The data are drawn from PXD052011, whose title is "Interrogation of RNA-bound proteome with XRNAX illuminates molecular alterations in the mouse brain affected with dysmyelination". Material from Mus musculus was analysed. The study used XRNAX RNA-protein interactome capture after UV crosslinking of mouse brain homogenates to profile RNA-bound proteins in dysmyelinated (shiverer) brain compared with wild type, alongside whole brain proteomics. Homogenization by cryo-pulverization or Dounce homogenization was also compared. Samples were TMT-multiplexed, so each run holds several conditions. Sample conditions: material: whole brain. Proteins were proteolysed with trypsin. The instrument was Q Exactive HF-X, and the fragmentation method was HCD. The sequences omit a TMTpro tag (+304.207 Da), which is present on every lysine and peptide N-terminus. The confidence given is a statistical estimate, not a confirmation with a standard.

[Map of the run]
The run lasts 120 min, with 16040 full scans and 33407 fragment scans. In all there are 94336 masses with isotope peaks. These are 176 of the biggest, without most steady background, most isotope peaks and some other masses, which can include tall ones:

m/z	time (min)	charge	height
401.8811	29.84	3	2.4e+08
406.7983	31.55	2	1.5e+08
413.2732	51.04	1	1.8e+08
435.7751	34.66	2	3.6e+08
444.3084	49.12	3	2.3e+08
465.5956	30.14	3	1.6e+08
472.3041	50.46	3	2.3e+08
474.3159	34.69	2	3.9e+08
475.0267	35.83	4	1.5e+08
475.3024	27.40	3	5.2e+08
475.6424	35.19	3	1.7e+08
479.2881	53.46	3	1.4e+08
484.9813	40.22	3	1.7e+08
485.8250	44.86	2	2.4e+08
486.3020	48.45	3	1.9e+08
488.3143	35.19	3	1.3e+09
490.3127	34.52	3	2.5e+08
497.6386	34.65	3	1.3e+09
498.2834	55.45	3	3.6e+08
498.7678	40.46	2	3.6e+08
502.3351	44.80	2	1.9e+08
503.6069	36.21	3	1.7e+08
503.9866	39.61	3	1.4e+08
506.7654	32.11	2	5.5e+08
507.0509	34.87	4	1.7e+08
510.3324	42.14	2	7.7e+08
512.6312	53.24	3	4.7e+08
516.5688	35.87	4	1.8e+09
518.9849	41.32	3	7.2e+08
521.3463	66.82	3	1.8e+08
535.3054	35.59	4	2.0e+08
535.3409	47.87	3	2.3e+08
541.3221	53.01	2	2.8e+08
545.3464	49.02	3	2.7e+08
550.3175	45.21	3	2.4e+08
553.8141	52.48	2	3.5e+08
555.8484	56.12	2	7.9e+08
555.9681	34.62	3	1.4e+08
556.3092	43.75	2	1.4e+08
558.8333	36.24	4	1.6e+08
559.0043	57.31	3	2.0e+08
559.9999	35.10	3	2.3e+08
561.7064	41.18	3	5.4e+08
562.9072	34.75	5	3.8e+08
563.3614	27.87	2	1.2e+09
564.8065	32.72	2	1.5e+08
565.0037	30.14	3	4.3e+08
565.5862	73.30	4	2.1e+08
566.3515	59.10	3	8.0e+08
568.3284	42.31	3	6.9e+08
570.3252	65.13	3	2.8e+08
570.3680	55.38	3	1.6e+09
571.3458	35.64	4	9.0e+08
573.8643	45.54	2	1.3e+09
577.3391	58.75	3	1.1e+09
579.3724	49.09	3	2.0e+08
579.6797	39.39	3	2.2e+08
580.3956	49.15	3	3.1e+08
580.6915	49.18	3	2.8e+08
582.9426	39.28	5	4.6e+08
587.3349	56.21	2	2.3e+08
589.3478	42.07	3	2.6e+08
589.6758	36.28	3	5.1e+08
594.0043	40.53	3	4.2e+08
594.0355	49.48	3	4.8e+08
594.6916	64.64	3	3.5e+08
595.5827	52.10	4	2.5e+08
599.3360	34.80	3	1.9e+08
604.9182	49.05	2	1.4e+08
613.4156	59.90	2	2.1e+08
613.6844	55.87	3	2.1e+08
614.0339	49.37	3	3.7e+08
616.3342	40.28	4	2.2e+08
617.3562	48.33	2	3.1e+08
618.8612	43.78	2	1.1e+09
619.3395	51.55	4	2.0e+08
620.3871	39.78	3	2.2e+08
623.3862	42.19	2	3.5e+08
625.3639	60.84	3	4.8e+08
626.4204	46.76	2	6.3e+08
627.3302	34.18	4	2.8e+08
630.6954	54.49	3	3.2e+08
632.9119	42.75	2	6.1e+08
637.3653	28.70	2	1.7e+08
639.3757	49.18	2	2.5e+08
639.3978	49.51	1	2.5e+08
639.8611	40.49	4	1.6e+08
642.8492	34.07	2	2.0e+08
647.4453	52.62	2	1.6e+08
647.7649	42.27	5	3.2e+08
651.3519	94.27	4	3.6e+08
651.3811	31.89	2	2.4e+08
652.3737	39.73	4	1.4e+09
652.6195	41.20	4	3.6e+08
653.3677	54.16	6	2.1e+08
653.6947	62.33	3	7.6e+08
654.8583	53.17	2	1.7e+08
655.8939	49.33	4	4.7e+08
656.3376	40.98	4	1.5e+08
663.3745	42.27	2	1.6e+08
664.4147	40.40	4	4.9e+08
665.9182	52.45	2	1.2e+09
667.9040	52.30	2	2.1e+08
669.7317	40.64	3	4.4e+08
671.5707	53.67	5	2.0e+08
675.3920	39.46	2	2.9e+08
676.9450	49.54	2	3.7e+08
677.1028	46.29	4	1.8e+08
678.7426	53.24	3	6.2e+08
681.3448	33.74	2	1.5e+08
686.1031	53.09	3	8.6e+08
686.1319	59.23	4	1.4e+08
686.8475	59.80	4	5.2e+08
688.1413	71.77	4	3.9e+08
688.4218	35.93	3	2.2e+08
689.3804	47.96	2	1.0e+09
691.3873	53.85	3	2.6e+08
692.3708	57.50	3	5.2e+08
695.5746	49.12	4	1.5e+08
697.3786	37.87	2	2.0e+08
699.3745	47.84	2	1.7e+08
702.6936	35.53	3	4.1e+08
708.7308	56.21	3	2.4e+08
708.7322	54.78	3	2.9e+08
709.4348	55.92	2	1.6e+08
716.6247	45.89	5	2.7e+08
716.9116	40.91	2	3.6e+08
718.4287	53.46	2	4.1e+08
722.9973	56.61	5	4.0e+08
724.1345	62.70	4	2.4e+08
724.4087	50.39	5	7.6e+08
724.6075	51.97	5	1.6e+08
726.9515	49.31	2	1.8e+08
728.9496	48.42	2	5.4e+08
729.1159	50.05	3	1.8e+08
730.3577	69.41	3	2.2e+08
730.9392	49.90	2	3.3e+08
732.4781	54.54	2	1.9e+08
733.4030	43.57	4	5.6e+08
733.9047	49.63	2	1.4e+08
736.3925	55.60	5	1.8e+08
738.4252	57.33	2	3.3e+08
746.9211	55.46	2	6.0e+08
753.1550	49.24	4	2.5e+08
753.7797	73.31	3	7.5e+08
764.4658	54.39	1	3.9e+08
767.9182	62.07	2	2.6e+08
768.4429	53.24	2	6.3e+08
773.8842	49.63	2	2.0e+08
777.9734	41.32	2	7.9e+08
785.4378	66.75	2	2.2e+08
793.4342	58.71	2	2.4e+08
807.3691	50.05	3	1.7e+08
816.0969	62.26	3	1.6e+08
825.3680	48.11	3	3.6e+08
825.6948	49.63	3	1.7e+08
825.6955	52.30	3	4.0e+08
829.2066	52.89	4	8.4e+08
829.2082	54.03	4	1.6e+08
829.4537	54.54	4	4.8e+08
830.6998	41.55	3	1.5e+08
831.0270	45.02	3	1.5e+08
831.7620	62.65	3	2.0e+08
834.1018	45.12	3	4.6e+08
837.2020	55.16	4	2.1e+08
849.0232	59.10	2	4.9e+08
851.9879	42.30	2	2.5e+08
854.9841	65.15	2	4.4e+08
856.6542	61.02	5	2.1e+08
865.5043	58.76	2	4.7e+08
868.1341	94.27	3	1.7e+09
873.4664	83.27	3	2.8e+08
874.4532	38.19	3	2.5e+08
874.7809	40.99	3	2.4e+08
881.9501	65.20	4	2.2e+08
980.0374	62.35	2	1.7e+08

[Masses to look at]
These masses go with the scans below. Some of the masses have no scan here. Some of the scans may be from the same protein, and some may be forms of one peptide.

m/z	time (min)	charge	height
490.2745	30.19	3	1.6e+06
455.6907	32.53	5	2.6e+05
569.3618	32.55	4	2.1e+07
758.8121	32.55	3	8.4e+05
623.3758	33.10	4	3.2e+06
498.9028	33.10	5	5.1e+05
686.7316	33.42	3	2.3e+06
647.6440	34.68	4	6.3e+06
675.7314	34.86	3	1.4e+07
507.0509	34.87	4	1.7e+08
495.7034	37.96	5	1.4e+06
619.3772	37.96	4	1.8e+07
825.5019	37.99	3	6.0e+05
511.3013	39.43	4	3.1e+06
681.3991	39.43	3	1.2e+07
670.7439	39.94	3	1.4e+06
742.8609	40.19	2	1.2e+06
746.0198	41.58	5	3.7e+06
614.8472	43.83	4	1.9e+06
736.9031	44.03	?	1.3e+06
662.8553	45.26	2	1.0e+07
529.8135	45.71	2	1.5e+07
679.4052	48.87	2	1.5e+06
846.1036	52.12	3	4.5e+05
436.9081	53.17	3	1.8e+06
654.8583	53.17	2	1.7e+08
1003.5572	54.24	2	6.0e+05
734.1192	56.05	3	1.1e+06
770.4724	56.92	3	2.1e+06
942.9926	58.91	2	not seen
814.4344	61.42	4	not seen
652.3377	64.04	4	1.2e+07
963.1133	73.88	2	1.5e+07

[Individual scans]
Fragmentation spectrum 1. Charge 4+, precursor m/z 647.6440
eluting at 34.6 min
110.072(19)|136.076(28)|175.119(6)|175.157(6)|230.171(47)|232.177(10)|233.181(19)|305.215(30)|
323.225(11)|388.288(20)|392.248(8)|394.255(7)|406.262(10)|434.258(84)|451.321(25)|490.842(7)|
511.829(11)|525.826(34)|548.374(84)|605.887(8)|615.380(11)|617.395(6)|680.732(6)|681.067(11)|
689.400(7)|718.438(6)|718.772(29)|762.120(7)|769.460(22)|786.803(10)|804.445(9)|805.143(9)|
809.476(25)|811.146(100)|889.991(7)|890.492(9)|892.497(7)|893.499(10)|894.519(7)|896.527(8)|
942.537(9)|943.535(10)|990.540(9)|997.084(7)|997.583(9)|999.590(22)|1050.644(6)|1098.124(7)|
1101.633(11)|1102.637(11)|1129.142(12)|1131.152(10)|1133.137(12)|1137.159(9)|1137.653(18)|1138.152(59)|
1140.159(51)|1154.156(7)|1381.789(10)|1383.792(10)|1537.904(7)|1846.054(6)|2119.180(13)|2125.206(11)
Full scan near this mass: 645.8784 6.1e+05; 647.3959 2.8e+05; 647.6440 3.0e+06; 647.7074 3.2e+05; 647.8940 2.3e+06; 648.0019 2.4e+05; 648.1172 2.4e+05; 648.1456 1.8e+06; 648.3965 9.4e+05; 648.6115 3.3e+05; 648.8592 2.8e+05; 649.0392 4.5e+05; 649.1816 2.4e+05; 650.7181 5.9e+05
ID: EPSKPTETEKPK (prob. 0.99)
Ion assignments:
548.37: y2
434.26: b1
525.83: b4++
305.22: tag ion
718.77: y11+++
451.32: y1
769.46: y8++
681.07: b10+++ iso1
406.26: a1
804.45: b9++
990.54: int. PTETEK
605.89: y5++
689.40: b7++
490.84: y3++
1537.90: y8
1050.64: b4
680.73: b10+++
617.40: int. PSK

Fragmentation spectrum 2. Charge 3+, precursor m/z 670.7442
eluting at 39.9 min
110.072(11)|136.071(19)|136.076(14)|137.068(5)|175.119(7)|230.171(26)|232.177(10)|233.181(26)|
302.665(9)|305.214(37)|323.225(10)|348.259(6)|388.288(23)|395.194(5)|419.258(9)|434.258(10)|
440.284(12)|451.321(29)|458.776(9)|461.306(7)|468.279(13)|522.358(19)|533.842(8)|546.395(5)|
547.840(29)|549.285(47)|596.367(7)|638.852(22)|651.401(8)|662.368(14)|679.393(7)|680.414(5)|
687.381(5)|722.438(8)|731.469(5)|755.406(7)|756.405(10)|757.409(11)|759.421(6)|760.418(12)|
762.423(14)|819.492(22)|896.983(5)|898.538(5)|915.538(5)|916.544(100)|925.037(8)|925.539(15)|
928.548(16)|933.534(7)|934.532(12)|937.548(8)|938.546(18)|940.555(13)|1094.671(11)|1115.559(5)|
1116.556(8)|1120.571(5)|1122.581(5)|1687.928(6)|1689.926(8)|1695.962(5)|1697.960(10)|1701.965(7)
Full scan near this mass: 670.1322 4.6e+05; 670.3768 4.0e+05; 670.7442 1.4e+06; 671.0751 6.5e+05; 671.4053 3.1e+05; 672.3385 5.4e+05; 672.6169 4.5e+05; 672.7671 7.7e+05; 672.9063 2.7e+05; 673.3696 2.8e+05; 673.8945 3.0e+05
ID: EDIKPPAEAK (prob. 0.99)
Ion assignments:
916.54: y6
549.29: b2
305.21: tag ion
451.32: y1
547.84: b4++
819.49: y5
522.36: y2
662.37: b3
1094.67: b4
434.26: b1
458.78: y6++
651.40: y3
722.44: y4
596.37: b5++
680.41: b7++
898.54: y6-H2O
731.47: y8++
395.19: int. PPAE

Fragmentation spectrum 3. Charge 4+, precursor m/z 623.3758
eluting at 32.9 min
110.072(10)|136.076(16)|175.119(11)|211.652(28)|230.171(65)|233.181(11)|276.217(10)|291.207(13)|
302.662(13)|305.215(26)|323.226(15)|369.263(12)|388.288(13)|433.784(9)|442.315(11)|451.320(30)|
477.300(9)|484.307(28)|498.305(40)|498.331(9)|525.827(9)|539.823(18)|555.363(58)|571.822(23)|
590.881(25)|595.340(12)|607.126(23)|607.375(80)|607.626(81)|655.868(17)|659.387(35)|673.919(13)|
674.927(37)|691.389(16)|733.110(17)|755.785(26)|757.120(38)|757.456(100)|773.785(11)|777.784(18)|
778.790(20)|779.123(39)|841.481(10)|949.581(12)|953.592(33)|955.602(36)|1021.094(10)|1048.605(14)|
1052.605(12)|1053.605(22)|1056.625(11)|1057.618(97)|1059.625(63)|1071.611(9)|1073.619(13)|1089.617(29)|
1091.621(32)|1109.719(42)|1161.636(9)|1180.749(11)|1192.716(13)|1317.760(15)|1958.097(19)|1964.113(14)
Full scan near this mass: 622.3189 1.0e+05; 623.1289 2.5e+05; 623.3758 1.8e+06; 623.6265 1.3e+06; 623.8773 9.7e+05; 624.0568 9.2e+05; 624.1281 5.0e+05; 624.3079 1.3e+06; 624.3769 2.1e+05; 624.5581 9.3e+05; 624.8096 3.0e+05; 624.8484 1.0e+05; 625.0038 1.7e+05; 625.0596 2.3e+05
ID: KEEM(ox)PAAPEKK (prob. 0.99)
Ion assignments:
607.63: prec-CH4SO++++ iso1
607.38: prec-CH4SO++++
555.36: y4++
1109.72: y4
498.31: b3++
674.93: y7++
451.32: y1
305.22: tag ion
590.88: y5++
571.82: b4++
655.87: b6++
691.39: b7++
1317.76: b7-CH4SO
369.26: b1++
442.32: y2++
1180.75: y5
433.78: b2++

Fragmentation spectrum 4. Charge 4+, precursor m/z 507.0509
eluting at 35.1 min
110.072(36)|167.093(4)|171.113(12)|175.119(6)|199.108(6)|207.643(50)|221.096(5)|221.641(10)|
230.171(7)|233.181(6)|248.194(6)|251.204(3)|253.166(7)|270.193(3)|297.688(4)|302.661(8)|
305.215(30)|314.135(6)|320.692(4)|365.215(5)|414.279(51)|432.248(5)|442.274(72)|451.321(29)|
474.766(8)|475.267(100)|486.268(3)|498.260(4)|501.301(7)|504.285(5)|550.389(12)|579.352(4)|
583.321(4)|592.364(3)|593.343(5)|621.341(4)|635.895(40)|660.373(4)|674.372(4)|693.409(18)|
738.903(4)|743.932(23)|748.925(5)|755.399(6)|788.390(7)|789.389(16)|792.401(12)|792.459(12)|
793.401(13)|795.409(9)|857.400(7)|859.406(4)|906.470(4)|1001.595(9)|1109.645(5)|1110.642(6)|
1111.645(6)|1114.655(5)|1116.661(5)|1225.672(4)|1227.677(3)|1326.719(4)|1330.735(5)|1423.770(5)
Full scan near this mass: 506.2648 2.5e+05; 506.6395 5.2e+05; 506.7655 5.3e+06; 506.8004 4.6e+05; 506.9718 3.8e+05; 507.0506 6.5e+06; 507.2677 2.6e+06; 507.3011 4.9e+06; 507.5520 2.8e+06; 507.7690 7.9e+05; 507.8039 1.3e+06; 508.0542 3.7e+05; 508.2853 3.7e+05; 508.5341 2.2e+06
ID: HPTDIRPPEQVK (prob. 0.99)
Ion assignments:
442.27: b1
414.28: a1
635.90: y8++
110.07: immonium H
305.22: tag ion
451.32: y1
743.93: y10++
693.41: y9++
792.46: y11++
171.11: int. PT-CO
550.39: y2
221.64: b1++
1001.60: y6
501.30: y6++
755.40: b4
199.11: int. PT
314.14: int. PTD
504.29: b6-NH3++
583.32: int. PTDIR
674.37: b9++
320.69: b3++
579.35: y7++
486.27: int. TDIR
270.19: int. IR

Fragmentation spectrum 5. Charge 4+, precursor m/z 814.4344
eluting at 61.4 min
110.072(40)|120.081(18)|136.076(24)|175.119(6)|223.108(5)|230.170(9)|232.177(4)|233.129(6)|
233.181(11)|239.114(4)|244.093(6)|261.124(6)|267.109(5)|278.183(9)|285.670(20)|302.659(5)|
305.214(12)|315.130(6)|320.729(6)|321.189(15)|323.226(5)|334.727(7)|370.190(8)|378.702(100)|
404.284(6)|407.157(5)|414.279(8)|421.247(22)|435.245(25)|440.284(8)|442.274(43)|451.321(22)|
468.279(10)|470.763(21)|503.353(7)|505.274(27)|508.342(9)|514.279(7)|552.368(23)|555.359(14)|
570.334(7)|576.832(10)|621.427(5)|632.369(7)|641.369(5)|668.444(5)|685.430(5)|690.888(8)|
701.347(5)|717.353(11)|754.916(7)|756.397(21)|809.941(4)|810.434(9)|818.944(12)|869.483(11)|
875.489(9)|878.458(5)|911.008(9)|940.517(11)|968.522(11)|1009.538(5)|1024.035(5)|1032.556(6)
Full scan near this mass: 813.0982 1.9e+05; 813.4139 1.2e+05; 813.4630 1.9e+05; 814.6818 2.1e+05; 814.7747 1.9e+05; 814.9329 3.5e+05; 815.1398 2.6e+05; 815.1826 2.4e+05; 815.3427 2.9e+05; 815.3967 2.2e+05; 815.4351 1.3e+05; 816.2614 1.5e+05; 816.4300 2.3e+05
ID: HQADIASYQDAIQQLDSELRN(deam)TK picked at isotope +1 (prob. 0.90)
Ion assignments:
378.70: b4++
442.27: b1
110.07: immonium H
505.27: b7-H2O++
435.25: b5++
136.08: immonium Y
552.37: y2
451.32: y1
756.40: b4
470.76: b6++
285.67: b2++
321.19: b3++
305.21: tag ion
818.94: y11++
717.35: b10++
968.52: y14++
869.48: b5
940.52: b6
576.83: y7++
911.01: y13++
875.49: y12++
810.43: y11-NH3++
690.89: y9++
370.19: b4-NH3++
414.28: a1
570.33: b2
514.28: b7++
754.92: y10++
244.09: int. QD
1032.56: y15++
315.13: int. QAD
1024.04: y15-NH3++
1009.54: b7-H2O
407.16: int. YQD
641.37: b3
809.94: y11-H2O++

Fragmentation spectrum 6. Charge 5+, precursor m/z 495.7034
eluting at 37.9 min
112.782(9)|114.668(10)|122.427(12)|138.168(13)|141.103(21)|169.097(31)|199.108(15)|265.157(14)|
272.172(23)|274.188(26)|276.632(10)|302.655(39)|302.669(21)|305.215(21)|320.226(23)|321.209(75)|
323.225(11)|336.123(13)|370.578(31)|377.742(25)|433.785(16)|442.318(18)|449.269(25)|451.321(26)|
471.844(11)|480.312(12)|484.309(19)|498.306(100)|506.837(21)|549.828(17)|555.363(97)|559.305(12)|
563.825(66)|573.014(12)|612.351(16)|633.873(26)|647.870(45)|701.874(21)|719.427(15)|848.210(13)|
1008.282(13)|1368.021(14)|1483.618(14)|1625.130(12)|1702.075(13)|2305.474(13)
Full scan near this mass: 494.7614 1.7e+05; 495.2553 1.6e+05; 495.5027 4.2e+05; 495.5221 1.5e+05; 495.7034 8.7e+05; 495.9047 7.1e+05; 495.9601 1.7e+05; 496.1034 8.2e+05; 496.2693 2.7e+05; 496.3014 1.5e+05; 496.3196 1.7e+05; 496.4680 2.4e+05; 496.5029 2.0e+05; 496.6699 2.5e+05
Relative to scan 3, this peptide measures about 15.99 Da lighter. Recurring here: scan 3's b2++, b3++, y1, y2++ and y4++. Moved by the same mass, divided by the ion's charge: scan 3's b4++ to 563.83, b6++ to 647.87.
ID: KEEMPAAPEKK (prob. 0.99)
Ion assignments:
498.31: b3++
555.36: y4++
563.83: b4++
647.87: b6++
370.58: y4+++
451.32: y1
506.84: y3++
305.22: tag ion
442.32: y2++
433.79: b2++
612.35: b5++

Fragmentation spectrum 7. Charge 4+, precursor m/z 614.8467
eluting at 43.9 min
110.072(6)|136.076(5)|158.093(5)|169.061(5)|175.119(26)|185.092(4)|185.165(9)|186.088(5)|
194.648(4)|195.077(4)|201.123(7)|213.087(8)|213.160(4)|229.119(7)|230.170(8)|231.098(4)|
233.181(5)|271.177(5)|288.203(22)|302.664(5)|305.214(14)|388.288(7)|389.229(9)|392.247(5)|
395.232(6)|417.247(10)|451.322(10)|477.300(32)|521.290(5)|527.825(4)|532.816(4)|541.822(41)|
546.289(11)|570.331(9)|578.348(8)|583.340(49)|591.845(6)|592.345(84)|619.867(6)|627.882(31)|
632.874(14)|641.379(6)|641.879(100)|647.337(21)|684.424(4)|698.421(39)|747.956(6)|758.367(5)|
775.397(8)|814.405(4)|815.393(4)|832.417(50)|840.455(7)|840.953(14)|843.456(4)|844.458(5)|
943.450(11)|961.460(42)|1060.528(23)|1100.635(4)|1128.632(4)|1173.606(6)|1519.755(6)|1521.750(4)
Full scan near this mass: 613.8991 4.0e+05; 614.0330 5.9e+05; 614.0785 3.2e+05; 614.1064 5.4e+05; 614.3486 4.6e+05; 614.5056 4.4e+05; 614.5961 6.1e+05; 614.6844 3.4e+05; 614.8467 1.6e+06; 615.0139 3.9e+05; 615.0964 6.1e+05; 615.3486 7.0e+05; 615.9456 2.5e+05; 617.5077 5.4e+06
ID: SEKETVIVEGQTEEIR picked at isotope +1 (prob. 0.99)
Ion assignments:
641.88: b6++
592.35: b5++
832.42: y7
583.34: b5-H2O++
961.46: y8
541.82: b4++
698.42: b7++
477.30: b3++
175.12: y1
1060.53: y9
288.20: y2
647.34: y5
632.87: b6-H2O++
305.21: tag ion
546.29: y4
943.45: y8-H2O
417.25: y3
185.17: int. VI-CO
775.40: y6
213.09: int. ET-H2O
229.12: int. VE
201.12: int. TV
747.96: b8++
1173.61: y10
758.37: y6-NH3
186.09: int. GQ
392.25: b1
521.29: b2
158.09: y1-NH3
271.18: y2-NH3
814.41: y7-H2O
213.16: int. VI
815.39: y7-NH3
231.10: int. ET
532.82: b4-H2O++

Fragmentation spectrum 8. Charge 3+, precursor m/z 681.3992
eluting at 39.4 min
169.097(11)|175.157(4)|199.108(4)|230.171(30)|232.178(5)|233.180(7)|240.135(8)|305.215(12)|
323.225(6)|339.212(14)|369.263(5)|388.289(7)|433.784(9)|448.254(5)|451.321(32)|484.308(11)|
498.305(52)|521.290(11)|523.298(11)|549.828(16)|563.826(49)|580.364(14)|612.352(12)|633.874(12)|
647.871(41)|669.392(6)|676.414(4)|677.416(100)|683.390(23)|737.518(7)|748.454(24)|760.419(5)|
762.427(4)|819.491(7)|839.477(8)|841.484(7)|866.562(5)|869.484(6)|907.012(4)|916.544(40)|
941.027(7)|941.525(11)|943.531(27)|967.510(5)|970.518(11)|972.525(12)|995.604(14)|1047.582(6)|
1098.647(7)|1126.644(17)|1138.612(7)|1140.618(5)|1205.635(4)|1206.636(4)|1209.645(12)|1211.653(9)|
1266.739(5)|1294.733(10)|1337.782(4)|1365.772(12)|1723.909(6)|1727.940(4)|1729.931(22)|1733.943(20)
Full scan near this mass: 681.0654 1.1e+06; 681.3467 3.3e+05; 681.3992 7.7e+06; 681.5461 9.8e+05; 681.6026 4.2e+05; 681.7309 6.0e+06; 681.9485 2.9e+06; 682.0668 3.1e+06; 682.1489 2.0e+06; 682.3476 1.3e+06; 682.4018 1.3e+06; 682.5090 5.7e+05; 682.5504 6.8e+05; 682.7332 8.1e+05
Against scan 6, the neutral mass is about 432.30 Da lighter. The peaks in common include that scan's b2++, b3++, b4++, b5++, b6++ and y1. Moved by the same mass, divided by the ion's charge: that scan's y4++ to 339.21 (y3++ here).
ID: KEEMPAAPEK (prob. 0.99)
Ion assignments:
677.42: y3
498.31: b3++
563.83: b4++
647.87: b6++
916.54: y6
451.32: y1
748.45: y4
683.39: b7++
1126.64: b4
339.21: y3++
995.60: b3
580.36: y2
305.22: tag ion
1365.77: b7
612.35: b5++
169.10: int. PA
1294.73: b6
433.78: b2++
240.14: int. PAA
819.49: y5
737.52: b1
1098.65: a4
1047.58: y7
369.26: b1++
866.56: b2
1266.74: a6
1337.78: a7

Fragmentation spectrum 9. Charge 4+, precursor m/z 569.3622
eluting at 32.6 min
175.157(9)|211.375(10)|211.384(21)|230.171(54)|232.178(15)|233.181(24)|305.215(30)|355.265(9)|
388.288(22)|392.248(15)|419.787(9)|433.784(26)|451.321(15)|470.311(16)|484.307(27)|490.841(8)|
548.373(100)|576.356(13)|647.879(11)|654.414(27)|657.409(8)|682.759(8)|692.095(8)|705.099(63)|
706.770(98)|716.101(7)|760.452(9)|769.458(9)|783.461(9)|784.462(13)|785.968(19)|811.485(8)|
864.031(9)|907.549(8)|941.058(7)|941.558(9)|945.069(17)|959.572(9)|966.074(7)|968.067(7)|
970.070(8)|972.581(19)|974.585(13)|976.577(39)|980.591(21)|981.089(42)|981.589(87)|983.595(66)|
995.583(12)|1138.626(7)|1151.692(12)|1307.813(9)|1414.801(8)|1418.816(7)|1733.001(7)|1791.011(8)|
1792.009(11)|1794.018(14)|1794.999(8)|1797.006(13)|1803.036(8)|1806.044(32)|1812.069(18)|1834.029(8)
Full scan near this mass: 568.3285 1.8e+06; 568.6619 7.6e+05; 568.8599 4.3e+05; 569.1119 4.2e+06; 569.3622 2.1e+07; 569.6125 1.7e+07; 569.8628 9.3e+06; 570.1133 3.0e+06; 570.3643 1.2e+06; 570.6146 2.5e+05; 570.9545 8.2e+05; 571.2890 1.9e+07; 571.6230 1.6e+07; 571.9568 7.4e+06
ID: KETPTEKPK (prob. 0.99)
Ion assignments:
548.37: y2
305.22: tag ion
654.41: y6++
484.31: b3++
433.78: b2++
451.32: y1
576.36: b7+++
647.88: b6++
760.45: y8-H2O++
769.46: y8++
864.03: b7++
1307.81: y6
490.84: y3++

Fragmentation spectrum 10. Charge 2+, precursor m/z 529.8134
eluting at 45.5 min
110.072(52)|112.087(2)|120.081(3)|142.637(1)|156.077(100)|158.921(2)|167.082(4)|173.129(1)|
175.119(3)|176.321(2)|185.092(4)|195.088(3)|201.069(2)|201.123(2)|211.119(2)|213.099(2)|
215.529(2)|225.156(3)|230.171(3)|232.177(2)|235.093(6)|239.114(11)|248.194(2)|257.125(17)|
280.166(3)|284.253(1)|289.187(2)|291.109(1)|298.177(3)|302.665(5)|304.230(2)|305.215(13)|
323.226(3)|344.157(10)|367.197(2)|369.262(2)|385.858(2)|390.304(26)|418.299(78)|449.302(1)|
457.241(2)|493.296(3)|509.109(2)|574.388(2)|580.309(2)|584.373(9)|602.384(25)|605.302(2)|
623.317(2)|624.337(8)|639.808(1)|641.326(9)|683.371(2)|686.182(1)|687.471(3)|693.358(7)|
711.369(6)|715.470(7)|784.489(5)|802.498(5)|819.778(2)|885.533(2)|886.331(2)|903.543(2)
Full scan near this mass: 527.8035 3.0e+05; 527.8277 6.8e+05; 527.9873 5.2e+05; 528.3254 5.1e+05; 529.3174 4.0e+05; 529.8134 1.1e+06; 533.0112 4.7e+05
ID: IPSISTH (prob. 0.95)
Ion assignments:
156.08: y1
418.30: b1
110.07: immonium H
390.30: a1
602.38: b3
257.13: y2
305.22: tag ion
239.11: y2-H2O
344.16: y3
641.33: y6
584.37: b3-H2O
715.47: b4
784.49: b5-H2O
802.50: b5
167.08: int. PS-H2O
185.09: int. PS
687.47: a4
298.18: int. PSI
280.17: int. PSI-H2O
623.32: y6-H2O
457.24: y4
201.12: int. SI
885.53: b6-H2O
903.54: b6
574.39: a3
173.13: int. SI-CO

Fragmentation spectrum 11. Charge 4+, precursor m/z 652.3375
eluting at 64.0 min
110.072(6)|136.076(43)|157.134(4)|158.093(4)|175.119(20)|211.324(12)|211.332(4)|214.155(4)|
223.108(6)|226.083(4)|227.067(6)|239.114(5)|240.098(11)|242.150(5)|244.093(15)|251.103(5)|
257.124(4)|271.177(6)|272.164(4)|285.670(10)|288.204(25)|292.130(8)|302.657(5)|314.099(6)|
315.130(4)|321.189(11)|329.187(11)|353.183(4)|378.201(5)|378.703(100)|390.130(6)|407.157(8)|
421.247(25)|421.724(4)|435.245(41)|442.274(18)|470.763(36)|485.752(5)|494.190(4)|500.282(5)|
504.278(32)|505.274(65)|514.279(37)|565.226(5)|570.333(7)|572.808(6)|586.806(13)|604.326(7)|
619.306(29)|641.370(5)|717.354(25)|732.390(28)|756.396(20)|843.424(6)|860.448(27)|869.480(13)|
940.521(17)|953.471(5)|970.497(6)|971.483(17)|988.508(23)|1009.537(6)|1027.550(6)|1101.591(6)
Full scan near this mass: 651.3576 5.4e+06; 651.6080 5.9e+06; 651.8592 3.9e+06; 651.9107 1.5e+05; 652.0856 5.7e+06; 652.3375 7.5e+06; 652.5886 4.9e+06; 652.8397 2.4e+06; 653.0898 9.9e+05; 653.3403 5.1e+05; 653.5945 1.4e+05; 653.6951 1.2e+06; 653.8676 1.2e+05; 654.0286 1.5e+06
ID: HQADIASYQDAIQQLDSELR picked at isotope +1 (prob. 0.99)
Ion assignments:
378.70: b4++
505.27: b7-H2O++
136.08: immonium Y
435.25: b5++
514.28: b7++
470.76: b6++
504.28: y4
619.31: y5
732.39: y6
860.45: y7
717.35: b10++
288.20: y2
988.51: y8
756.40: b4
175.12: y1
442.27: b1
971.48: y8-NH3
940.52: b6
244.09: int. QD
869.48: b5
321.19: b3++
285.67: b2++
407.16: int. YQD
292.13: int. YQ
570.33: b2
1101.59: y9
843.42: y7-NH3
223.11: int. SY-CO
271.18: y2-NH3
1009.54: b7-H2O
970.50: y8-H2O
1027.55: b7
110.07: immonium H
485.75: y8-H2O++
641.37: b3
242.15: int. IQ
251.10: int. SY
158.09: y1-NH3
257.12: int. QQ
315.13: int. QAD
214.16: int. IQ-CO
494.19: int. SYQD
421.72: y7-H2O++

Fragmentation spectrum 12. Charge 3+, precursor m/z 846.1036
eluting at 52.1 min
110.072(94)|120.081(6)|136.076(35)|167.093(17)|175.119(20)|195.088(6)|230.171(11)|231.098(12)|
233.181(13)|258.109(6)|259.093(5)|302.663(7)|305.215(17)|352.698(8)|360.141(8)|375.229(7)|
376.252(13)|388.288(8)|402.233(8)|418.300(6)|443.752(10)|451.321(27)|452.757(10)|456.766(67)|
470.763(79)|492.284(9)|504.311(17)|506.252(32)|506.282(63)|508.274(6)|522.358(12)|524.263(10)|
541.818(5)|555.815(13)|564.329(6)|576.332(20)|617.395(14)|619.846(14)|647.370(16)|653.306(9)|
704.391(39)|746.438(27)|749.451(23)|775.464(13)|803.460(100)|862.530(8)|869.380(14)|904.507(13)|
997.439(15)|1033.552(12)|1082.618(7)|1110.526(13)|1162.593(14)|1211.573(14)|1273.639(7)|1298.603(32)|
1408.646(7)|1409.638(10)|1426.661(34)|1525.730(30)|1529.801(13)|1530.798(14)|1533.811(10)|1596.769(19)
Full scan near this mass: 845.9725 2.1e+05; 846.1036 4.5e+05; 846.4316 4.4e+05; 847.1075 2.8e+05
ID: AQLEGHAVQSTLQSEEW(ox)FR (prob. 0.75) / something else (prob. 0.25)
Ion assignments:
803.46: b5
110.07: immonium H
470.76: b6++
506.28: b7++
1426.66: y11
1298.60: y10
506.25: y3-H2O
1525.73: y12
746.44: b4
175.12: y1
1596.77: y13
305.22: tag ion
167.09: int. GH-CO
504.31: b2
997.44: y7
1211.57: y9
619.85: b9++
617.40: b3
869.38: y6
376.25: b1
555.82: b8++
1110.53: y8
775.46: a5
231.10: int. EE-CO
1409.64: y11-NH3
524.26: y3
653.31: y4
1408.65: y11-H2O
195.09: int. GH
120.08: immonium F
259.09: int. EE

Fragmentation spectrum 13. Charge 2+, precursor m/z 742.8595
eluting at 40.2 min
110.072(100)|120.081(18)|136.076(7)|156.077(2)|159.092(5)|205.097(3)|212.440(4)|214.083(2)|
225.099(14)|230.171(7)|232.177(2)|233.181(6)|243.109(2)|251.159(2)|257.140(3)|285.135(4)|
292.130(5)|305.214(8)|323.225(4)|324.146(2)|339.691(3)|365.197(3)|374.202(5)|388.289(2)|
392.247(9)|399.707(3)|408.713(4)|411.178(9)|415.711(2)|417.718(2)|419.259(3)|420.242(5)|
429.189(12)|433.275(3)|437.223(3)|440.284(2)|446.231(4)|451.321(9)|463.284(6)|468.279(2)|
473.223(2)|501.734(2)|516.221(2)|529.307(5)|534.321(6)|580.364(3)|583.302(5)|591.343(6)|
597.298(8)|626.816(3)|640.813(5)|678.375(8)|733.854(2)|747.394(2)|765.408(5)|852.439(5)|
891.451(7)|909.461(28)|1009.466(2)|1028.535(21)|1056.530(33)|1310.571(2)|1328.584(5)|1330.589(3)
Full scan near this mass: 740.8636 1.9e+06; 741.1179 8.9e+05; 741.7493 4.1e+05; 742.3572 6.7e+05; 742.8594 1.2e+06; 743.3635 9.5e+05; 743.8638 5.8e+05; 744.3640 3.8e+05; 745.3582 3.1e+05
ID: SAAGSSSGFHSW (prob. 0.99)
Ion assignments:
110.07: immonium H
1056.53: b9
909.46: b8
1028.54: a9
120.08: immonium F
225.10: int. HS
429.19: y3
392.25: b1
411.18: y3-H2O
678.38: b5
305.21: tag ion
597.30: b10++
891.45: b8-H2O
463.28: b2
534.32: b3
591.34: b4
159.09: immonium W
852.44: b7
292.13: y2
765.41: b6
640.81: b11++
285.14: int. FH
257.14: int. FH-CO
205.10: y1
733.85: prec-H2O++
747.39: b6-H2O

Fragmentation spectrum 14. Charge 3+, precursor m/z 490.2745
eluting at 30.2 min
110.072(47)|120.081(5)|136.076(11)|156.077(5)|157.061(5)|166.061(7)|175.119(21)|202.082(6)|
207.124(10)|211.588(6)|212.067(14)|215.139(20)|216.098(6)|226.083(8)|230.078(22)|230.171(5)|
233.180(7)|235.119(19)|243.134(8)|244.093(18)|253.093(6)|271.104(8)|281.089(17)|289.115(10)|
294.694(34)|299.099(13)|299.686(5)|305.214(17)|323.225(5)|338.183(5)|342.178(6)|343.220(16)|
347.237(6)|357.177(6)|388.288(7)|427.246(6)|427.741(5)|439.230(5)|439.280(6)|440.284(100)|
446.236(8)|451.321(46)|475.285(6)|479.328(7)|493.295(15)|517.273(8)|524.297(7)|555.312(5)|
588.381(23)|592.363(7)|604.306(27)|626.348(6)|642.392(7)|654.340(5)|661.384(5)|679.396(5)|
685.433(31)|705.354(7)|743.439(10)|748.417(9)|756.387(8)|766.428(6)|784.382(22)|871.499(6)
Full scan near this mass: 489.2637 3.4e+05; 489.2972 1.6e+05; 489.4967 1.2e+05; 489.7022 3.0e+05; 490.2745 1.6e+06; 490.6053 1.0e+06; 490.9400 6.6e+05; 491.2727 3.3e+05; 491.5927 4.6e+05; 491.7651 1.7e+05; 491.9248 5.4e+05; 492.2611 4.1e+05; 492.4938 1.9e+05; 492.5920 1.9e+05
ID: TSVSSVSASPSR (prob. 0.90)
Ion assignments:
604.31: y6
175.12: y1
305.21: tag ion
493.30: b2
748.42: b5-H2O
517.27: y5
446.24: y4
592.36: b3
342.18: y3-NH3
766.43: b5
475.29: b2-H2O
661.38: b4-H2O
679.40: b4

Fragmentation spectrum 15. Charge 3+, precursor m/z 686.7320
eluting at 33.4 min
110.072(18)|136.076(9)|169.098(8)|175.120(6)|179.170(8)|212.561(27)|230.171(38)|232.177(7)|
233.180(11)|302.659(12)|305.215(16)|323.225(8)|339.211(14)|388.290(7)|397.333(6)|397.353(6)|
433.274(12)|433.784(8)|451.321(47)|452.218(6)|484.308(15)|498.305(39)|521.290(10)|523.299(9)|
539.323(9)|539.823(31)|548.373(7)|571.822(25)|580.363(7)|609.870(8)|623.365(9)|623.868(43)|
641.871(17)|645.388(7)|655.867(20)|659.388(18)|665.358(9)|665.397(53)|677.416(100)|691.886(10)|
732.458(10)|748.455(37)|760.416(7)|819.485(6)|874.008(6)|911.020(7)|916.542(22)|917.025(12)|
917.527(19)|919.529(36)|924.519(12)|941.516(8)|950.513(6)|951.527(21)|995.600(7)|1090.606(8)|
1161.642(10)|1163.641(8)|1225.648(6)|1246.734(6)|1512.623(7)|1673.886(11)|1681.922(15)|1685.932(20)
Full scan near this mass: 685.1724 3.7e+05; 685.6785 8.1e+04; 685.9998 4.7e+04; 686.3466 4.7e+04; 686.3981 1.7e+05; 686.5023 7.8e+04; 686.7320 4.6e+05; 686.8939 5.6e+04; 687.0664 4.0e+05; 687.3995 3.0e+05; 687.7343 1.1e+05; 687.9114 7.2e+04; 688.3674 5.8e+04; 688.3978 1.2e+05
Compared with scan 8, this peptide measures about 16.00 Da heavier. Recurring here: that scan's b3++, y1, y2, y3, y3++, y4, y5 and y6. Moved by the same mass, divided by the ion's charge: that scan's b4++ to 571.82, b6++ to 655.87.
ID: KEEM(ox)PAAPEK (prob. 0.99)
Ion assignments:
677.42: y3
665.40: prec-CH4SO+++
451.32: y1
498.31: b3++
748.46: y4
571.82: b4++
916.54: y6
655.87: b6++
305.22: tag ion
339.21: y3++
433.78: b2++
580.36: y2
995.60: b3
1246.73: b6-CH4SO
819.49: y5

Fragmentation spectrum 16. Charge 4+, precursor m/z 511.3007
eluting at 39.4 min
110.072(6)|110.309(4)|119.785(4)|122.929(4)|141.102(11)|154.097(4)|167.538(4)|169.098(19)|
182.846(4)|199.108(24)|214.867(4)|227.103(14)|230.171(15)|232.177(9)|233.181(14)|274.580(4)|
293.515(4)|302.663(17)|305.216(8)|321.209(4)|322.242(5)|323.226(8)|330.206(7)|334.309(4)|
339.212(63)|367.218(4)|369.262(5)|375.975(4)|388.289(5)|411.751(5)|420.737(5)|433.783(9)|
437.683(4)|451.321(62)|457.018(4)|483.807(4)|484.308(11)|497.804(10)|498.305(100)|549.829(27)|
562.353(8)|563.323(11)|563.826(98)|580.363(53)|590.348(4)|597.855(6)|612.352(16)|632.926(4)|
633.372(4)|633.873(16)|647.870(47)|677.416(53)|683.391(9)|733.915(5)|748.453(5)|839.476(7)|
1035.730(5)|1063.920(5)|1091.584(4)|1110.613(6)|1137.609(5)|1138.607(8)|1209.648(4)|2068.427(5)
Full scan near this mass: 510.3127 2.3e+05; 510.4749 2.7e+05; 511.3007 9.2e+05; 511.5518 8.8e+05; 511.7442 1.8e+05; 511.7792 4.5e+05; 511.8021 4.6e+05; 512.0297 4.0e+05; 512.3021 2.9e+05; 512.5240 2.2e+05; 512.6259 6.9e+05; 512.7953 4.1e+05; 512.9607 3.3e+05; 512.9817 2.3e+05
The same neutral mass as scan 8, at another charge and at about the same time. The peaks in common include scan 8's b5++, b6++, b7++, y1, y2, y3, y3++ and y4.
ID: KEEMPAAPEK (prob. 0.99)
Ion assignments:
498.31: b3++
563.83: b4++
339.21: y3++
451.32: y1
677.42: y3
580.36: y2
647.87: b6++
199.11: int. PE-CO
169.10: int. PA
612.35: b5++
227.10: int. PE
141.10: int. PA-CO
433.78: b2++
683.39: b7++
562.35: y2-H2O
305.22: tag ion
330.21: y3-H2O++
369.26: b1++
748.45: y4

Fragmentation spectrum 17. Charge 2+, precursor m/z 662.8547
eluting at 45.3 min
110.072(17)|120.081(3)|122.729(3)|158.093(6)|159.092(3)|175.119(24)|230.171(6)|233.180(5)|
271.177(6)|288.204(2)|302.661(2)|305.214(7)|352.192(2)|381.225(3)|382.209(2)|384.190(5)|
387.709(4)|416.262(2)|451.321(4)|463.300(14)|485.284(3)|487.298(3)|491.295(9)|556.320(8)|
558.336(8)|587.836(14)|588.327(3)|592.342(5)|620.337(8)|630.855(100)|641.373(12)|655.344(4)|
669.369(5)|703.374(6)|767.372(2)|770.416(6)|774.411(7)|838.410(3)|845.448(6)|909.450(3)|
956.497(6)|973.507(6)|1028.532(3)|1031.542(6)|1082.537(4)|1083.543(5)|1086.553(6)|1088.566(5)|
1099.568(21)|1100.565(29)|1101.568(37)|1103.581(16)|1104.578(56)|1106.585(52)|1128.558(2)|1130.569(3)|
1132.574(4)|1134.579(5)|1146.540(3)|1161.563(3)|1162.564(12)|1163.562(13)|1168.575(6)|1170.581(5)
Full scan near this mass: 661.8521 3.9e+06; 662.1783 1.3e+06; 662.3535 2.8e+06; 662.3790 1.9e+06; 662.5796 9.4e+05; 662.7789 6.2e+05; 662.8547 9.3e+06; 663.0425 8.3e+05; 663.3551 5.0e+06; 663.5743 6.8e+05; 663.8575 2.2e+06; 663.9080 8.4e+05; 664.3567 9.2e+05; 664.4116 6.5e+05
ID: WEM(ox)AAQLR (prob. 0.99)
Ion assignments:
630.86: prec-CH4SO++
175.12: y1
463.30: a1
641.37: y6-CH4SO
491.30: b1
620.34: b2
558.34: y5
774.41: b4-CH4SO
305.21: tag ion
845.45: b5-CH4SO
973.51: b6-CH4SO
770.42: y7-CH4SO
158.09: y1-NH3
703.37: b3-CH4SO
271.18: y2-NH3
592.34: a2
1132.57: b7-H2O
159.09: immonium W
487.30: y4
838.41: b4
909.45: b5
767.37: b3
416.26: y3
288.20: y2

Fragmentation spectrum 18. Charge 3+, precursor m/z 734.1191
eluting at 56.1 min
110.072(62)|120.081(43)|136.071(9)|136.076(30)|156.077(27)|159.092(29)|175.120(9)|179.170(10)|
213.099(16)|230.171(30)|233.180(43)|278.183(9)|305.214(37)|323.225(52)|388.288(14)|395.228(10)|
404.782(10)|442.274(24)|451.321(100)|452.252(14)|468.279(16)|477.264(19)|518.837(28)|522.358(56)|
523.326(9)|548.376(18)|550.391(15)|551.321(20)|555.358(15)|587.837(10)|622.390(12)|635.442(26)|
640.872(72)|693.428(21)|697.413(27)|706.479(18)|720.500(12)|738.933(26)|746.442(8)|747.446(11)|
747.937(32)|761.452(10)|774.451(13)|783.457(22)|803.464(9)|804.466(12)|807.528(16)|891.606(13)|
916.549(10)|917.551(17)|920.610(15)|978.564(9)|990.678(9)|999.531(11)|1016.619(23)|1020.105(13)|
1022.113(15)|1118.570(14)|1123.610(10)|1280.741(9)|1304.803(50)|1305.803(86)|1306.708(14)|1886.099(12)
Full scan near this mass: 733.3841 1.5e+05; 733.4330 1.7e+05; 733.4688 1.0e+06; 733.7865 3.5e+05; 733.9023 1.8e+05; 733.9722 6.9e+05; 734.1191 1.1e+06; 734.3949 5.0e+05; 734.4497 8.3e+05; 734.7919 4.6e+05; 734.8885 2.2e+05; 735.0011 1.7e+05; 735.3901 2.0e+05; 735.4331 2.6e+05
ID: KAIDEDLTALAK (prob. 0.99)
Ion assignments:
451.32: y1
640.87: b6++
522.36: y2
305.21: tag ion
747.94: b8++
518.84: b4++
697.41: b7++
635.44: y3
738.93: b8-H2O++
783.46: b9++
706.48: y4
807.53: y5
920.61: y6
774.45: b9-H2O++
404.78: b2++
1280.74: b6

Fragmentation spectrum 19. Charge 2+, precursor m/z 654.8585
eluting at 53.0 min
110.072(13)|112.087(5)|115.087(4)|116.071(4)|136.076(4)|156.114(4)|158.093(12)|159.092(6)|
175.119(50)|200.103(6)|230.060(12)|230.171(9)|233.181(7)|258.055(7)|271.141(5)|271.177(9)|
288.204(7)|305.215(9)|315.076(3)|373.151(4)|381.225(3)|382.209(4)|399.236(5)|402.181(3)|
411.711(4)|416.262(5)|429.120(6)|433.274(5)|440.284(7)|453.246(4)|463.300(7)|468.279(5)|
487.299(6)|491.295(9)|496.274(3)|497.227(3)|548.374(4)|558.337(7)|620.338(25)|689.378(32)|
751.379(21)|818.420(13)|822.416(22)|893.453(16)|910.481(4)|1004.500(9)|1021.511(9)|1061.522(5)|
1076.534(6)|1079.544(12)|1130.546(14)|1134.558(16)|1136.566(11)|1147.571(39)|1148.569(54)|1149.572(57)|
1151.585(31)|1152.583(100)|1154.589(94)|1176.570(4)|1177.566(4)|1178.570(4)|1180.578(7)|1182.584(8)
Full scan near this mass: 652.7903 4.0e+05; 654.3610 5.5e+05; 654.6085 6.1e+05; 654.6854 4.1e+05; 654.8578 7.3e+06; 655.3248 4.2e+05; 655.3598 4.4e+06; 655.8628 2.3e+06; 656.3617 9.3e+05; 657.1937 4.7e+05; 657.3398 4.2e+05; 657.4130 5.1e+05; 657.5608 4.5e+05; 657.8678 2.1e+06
Against scan 17, the neutral mass is about 15.99 Da lighter. The peaks in common include that scan's b1, b2, y1, y2, y3, y4 and y5. Shifted by that mass: scan 17's b3 to 751.38, b4 to 822.42, b5 to 893.45.
ID: WEMAAQLR (prob. 0.99)
Ion assignments:
175.12: y1
689.38: y6
620.34: b2
822.42: b4
751.38: b3
893.45: b5
818.42: y7
158.09: y1-NH3
271.18: y2-NH3
1021.51: b6
305.22: tag ion
491.30: b1
463.30: a1
288.20: y2
558.34: y5
159.09: immonium W
487.30: y4
112.09: immonium R-NH3
399.24: y3-NH3
416.26: y3
271.14: int. AAQ
402.18: int. MAAQ

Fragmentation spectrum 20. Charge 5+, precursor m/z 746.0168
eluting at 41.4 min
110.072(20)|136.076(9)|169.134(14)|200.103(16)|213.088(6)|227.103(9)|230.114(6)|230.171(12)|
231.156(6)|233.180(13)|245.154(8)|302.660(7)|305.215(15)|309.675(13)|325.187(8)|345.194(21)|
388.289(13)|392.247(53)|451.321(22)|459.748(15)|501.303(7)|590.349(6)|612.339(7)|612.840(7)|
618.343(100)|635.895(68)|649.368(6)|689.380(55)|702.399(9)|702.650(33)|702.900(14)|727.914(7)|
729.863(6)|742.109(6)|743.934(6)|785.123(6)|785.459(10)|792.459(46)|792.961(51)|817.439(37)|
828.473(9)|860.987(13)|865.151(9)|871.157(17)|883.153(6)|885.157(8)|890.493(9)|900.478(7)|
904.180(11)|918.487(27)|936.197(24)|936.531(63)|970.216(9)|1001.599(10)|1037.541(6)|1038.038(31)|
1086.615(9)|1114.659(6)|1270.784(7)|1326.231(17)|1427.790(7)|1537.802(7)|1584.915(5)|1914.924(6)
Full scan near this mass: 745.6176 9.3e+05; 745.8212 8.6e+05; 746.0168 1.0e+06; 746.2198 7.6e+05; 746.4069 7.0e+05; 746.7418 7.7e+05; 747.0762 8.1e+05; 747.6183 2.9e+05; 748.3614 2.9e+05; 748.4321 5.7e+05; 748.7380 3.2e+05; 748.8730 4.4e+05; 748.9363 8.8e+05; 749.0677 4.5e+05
ID: SPEAQTPVQEEAKHPTDIRPPEQVK picked at isotope +2 (prob. 0.70) / SPEAQTPVQ(deam)EEAKHPTDIRPPEQVK picked at isotope +1 (prob. 0.25)
Ion assignments for the first candidate:
618.34: b3
635.90: y8++
936.53: y19+++ iso1
689.38: b4
392.25: b1
792.96: y11++ iso1
792.46: y11++
817.44: b5
918.49: b6
936.20: y19+++
451.32: y1
110.07: immonium H
200.10: int. AQ
305.22: tag ion
860.99: y12++
1001.60: y6
785.46: y15+++ iso1
227.10: int. PE
890.49: a6
325.19: int. PVQ
1270.78: y8
501.30: y6++
900.48: b6-H2O
590.35: a3
230.11: int. QT
742.11: y14+++
785.12: y15+++
743.93: y10++

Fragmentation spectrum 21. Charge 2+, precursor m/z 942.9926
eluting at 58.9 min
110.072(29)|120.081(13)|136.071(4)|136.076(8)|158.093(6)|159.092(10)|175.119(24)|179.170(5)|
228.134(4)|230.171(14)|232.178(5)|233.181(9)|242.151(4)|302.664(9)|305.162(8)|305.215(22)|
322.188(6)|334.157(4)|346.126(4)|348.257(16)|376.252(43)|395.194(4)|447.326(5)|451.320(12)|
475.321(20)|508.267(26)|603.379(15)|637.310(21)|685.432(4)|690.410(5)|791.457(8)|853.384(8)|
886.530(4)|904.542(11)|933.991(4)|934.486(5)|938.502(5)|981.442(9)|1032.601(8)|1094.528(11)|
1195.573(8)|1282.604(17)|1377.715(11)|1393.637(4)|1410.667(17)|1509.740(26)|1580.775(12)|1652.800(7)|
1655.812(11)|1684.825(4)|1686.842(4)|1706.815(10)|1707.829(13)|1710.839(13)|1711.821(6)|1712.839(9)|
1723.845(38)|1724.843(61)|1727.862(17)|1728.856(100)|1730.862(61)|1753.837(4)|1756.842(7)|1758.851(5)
ID: AVQSTLQSEEWFR (prob. 0.99)
Ion assignments:
376.25: b1
1509.74: y12
508.27: y3
175.12: y1
305.22: tag ion
637.31: y4
475.32: b2
1282.60: y10
1410.67: y11
348.26: a1
603.38: b3
120.08: immonium F
904.54: b6
1094.53: y8
1377.72: b10
159.09: immonium W
981.44: y7
791.46: b5
1032.60: b7
853.38: y6
1195.57: y9
305.16: y2-NH3
158.09: y1-NH3
322.19: y2
690.41: b4
934.49: prec-NH3++
447.33: a2
886.53: b6-H2O
1393.64: y11-NH3
242.15: int. LQ
334.16: int. WF
346.13: int. SEE
228.13: int. VQ
933.99: prec-H2O++

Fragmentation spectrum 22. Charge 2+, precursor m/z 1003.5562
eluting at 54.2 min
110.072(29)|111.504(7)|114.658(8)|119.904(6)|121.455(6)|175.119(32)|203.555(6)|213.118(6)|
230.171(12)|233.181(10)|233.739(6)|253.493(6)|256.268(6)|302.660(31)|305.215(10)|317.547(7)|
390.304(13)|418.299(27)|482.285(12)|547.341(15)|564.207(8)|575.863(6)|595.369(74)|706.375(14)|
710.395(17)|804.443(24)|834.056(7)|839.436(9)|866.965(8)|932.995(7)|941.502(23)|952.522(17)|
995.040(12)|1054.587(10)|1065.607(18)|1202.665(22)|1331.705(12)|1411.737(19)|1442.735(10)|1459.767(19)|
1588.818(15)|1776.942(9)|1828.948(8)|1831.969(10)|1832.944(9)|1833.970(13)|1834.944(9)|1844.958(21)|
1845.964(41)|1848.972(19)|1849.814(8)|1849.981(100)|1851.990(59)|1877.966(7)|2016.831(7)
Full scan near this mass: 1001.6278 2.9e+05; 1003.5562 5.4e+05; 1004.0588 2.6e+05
ID: LEQEHLLEDIAHVR (prob. 0.99)
Ion assignments:
595.37: y5
175.12: y1
110.07: immonium H
418.30: b1
804.44: b4
941.50: b5
1202.67: y10
1459.77: y12
1411.74: b9
1065.61: y9
710.40: y6
952.52: y8
547.34: b2
1588.82: y13
706.38: b9++
390.30: a1
995.04: prec-NH3++
1331.71: y11
482.29: y4
1442.74: y12-NH3
305.22: tag ion
1054.59: b6
839.44: y7
866.97: b12++

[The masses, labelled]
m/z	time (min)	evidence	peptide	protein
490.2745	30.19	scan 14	TSVSSVSASPSR	Nefh
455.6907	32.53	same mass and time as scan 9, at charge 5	KETPTEKPK	Nefh
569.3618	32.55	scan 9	KETPTEKPK	Nefh
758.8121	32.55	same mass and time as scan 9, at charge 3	KETPTEKPK	Nefh
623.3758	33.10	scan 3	KEEM(ox)PAAPEKK	Nefh
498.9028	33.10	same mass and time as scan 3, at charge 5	KEEM(ox)PAAPEKK	Nefh
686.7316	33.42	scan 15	KEEM(ox)PAAPEK	Nefh
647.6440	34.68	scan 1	EPSKPTETEKPK	Nefh
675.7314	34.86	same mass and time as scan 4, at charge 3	HPTDIRPPEQVK	Nefh
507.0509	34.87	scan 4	HPTDIRPPEQVK	Nefh
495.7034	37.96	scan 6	KEEMPAAPEKK	Nefh
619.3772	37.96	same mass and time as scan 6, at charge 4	KEEMPAAPEKK	Nefh
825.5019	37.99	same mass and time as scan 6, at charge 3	KEEMPAAPEKK	Nefh
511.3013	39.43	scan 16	KEEMPAAPEK	Nefh
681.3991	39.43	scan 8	KEEMPAAPEK	Nefh
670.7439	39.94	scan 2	EDIKPPAEAK	Nefh
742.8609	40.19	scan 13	SAAGSSSGFHSW	Nefh
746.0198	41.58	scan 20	SPEAQTPVQEEAKHPTDIRPPEQVK picked at isotope +2 (uncertain)	Nefh
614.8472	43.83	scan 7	SEKETVIVEGQTEEIR picked at isotope +1	Nefh
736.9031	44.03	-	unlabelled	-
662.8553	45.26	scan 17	WEM(ox)AAQLR	Nefh
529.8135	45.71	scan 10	IPSISTH	Nefh
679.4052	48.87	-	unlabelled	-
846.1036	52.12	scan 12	AQLEGHAVQSTLQSEEW(ox)FR (uncertain)	Nefh, if the peptide is right
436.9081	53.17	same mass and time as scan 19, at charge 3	WEMAAQLR	Nefh
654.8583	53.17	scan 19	WEMAAQLR	Nefh
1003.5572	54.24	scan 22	LEQEHLLEDIAHVR	Nefh
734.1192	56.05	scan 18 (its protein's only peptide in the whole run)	KAIDEDLTALAK	Tnik (rests on one peptide)
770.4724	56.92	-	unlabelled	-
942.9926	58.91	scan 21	AVQSTLQSEEWFR	Nefh
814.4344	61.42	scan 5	HQADIASYQDAIQQLDSELRN(deam)TK picked at isotope +1	Nefh
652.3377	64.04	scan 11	HQADIASYQDAIQQLDSELR picked at isotope +1	Nefh
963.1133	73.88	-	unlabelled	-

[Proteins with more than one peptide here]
- Scans 1, 2, 3, 4, 5, 6, 7, 8, 9, 10, 11, 13, 14, 15, 16, 17, 19, 20, 21 and 22: 16 peptides of Neurofilament heavy polypeptide (Nefh, P19246). These scans cover residues 39-50, 53-64, 167-180, 280-292, 351-381, 427-433, 448-463, 799-808, 834-858, 937-945 and 999-1021 of its 1090 residues. Scan 12 may belong here too.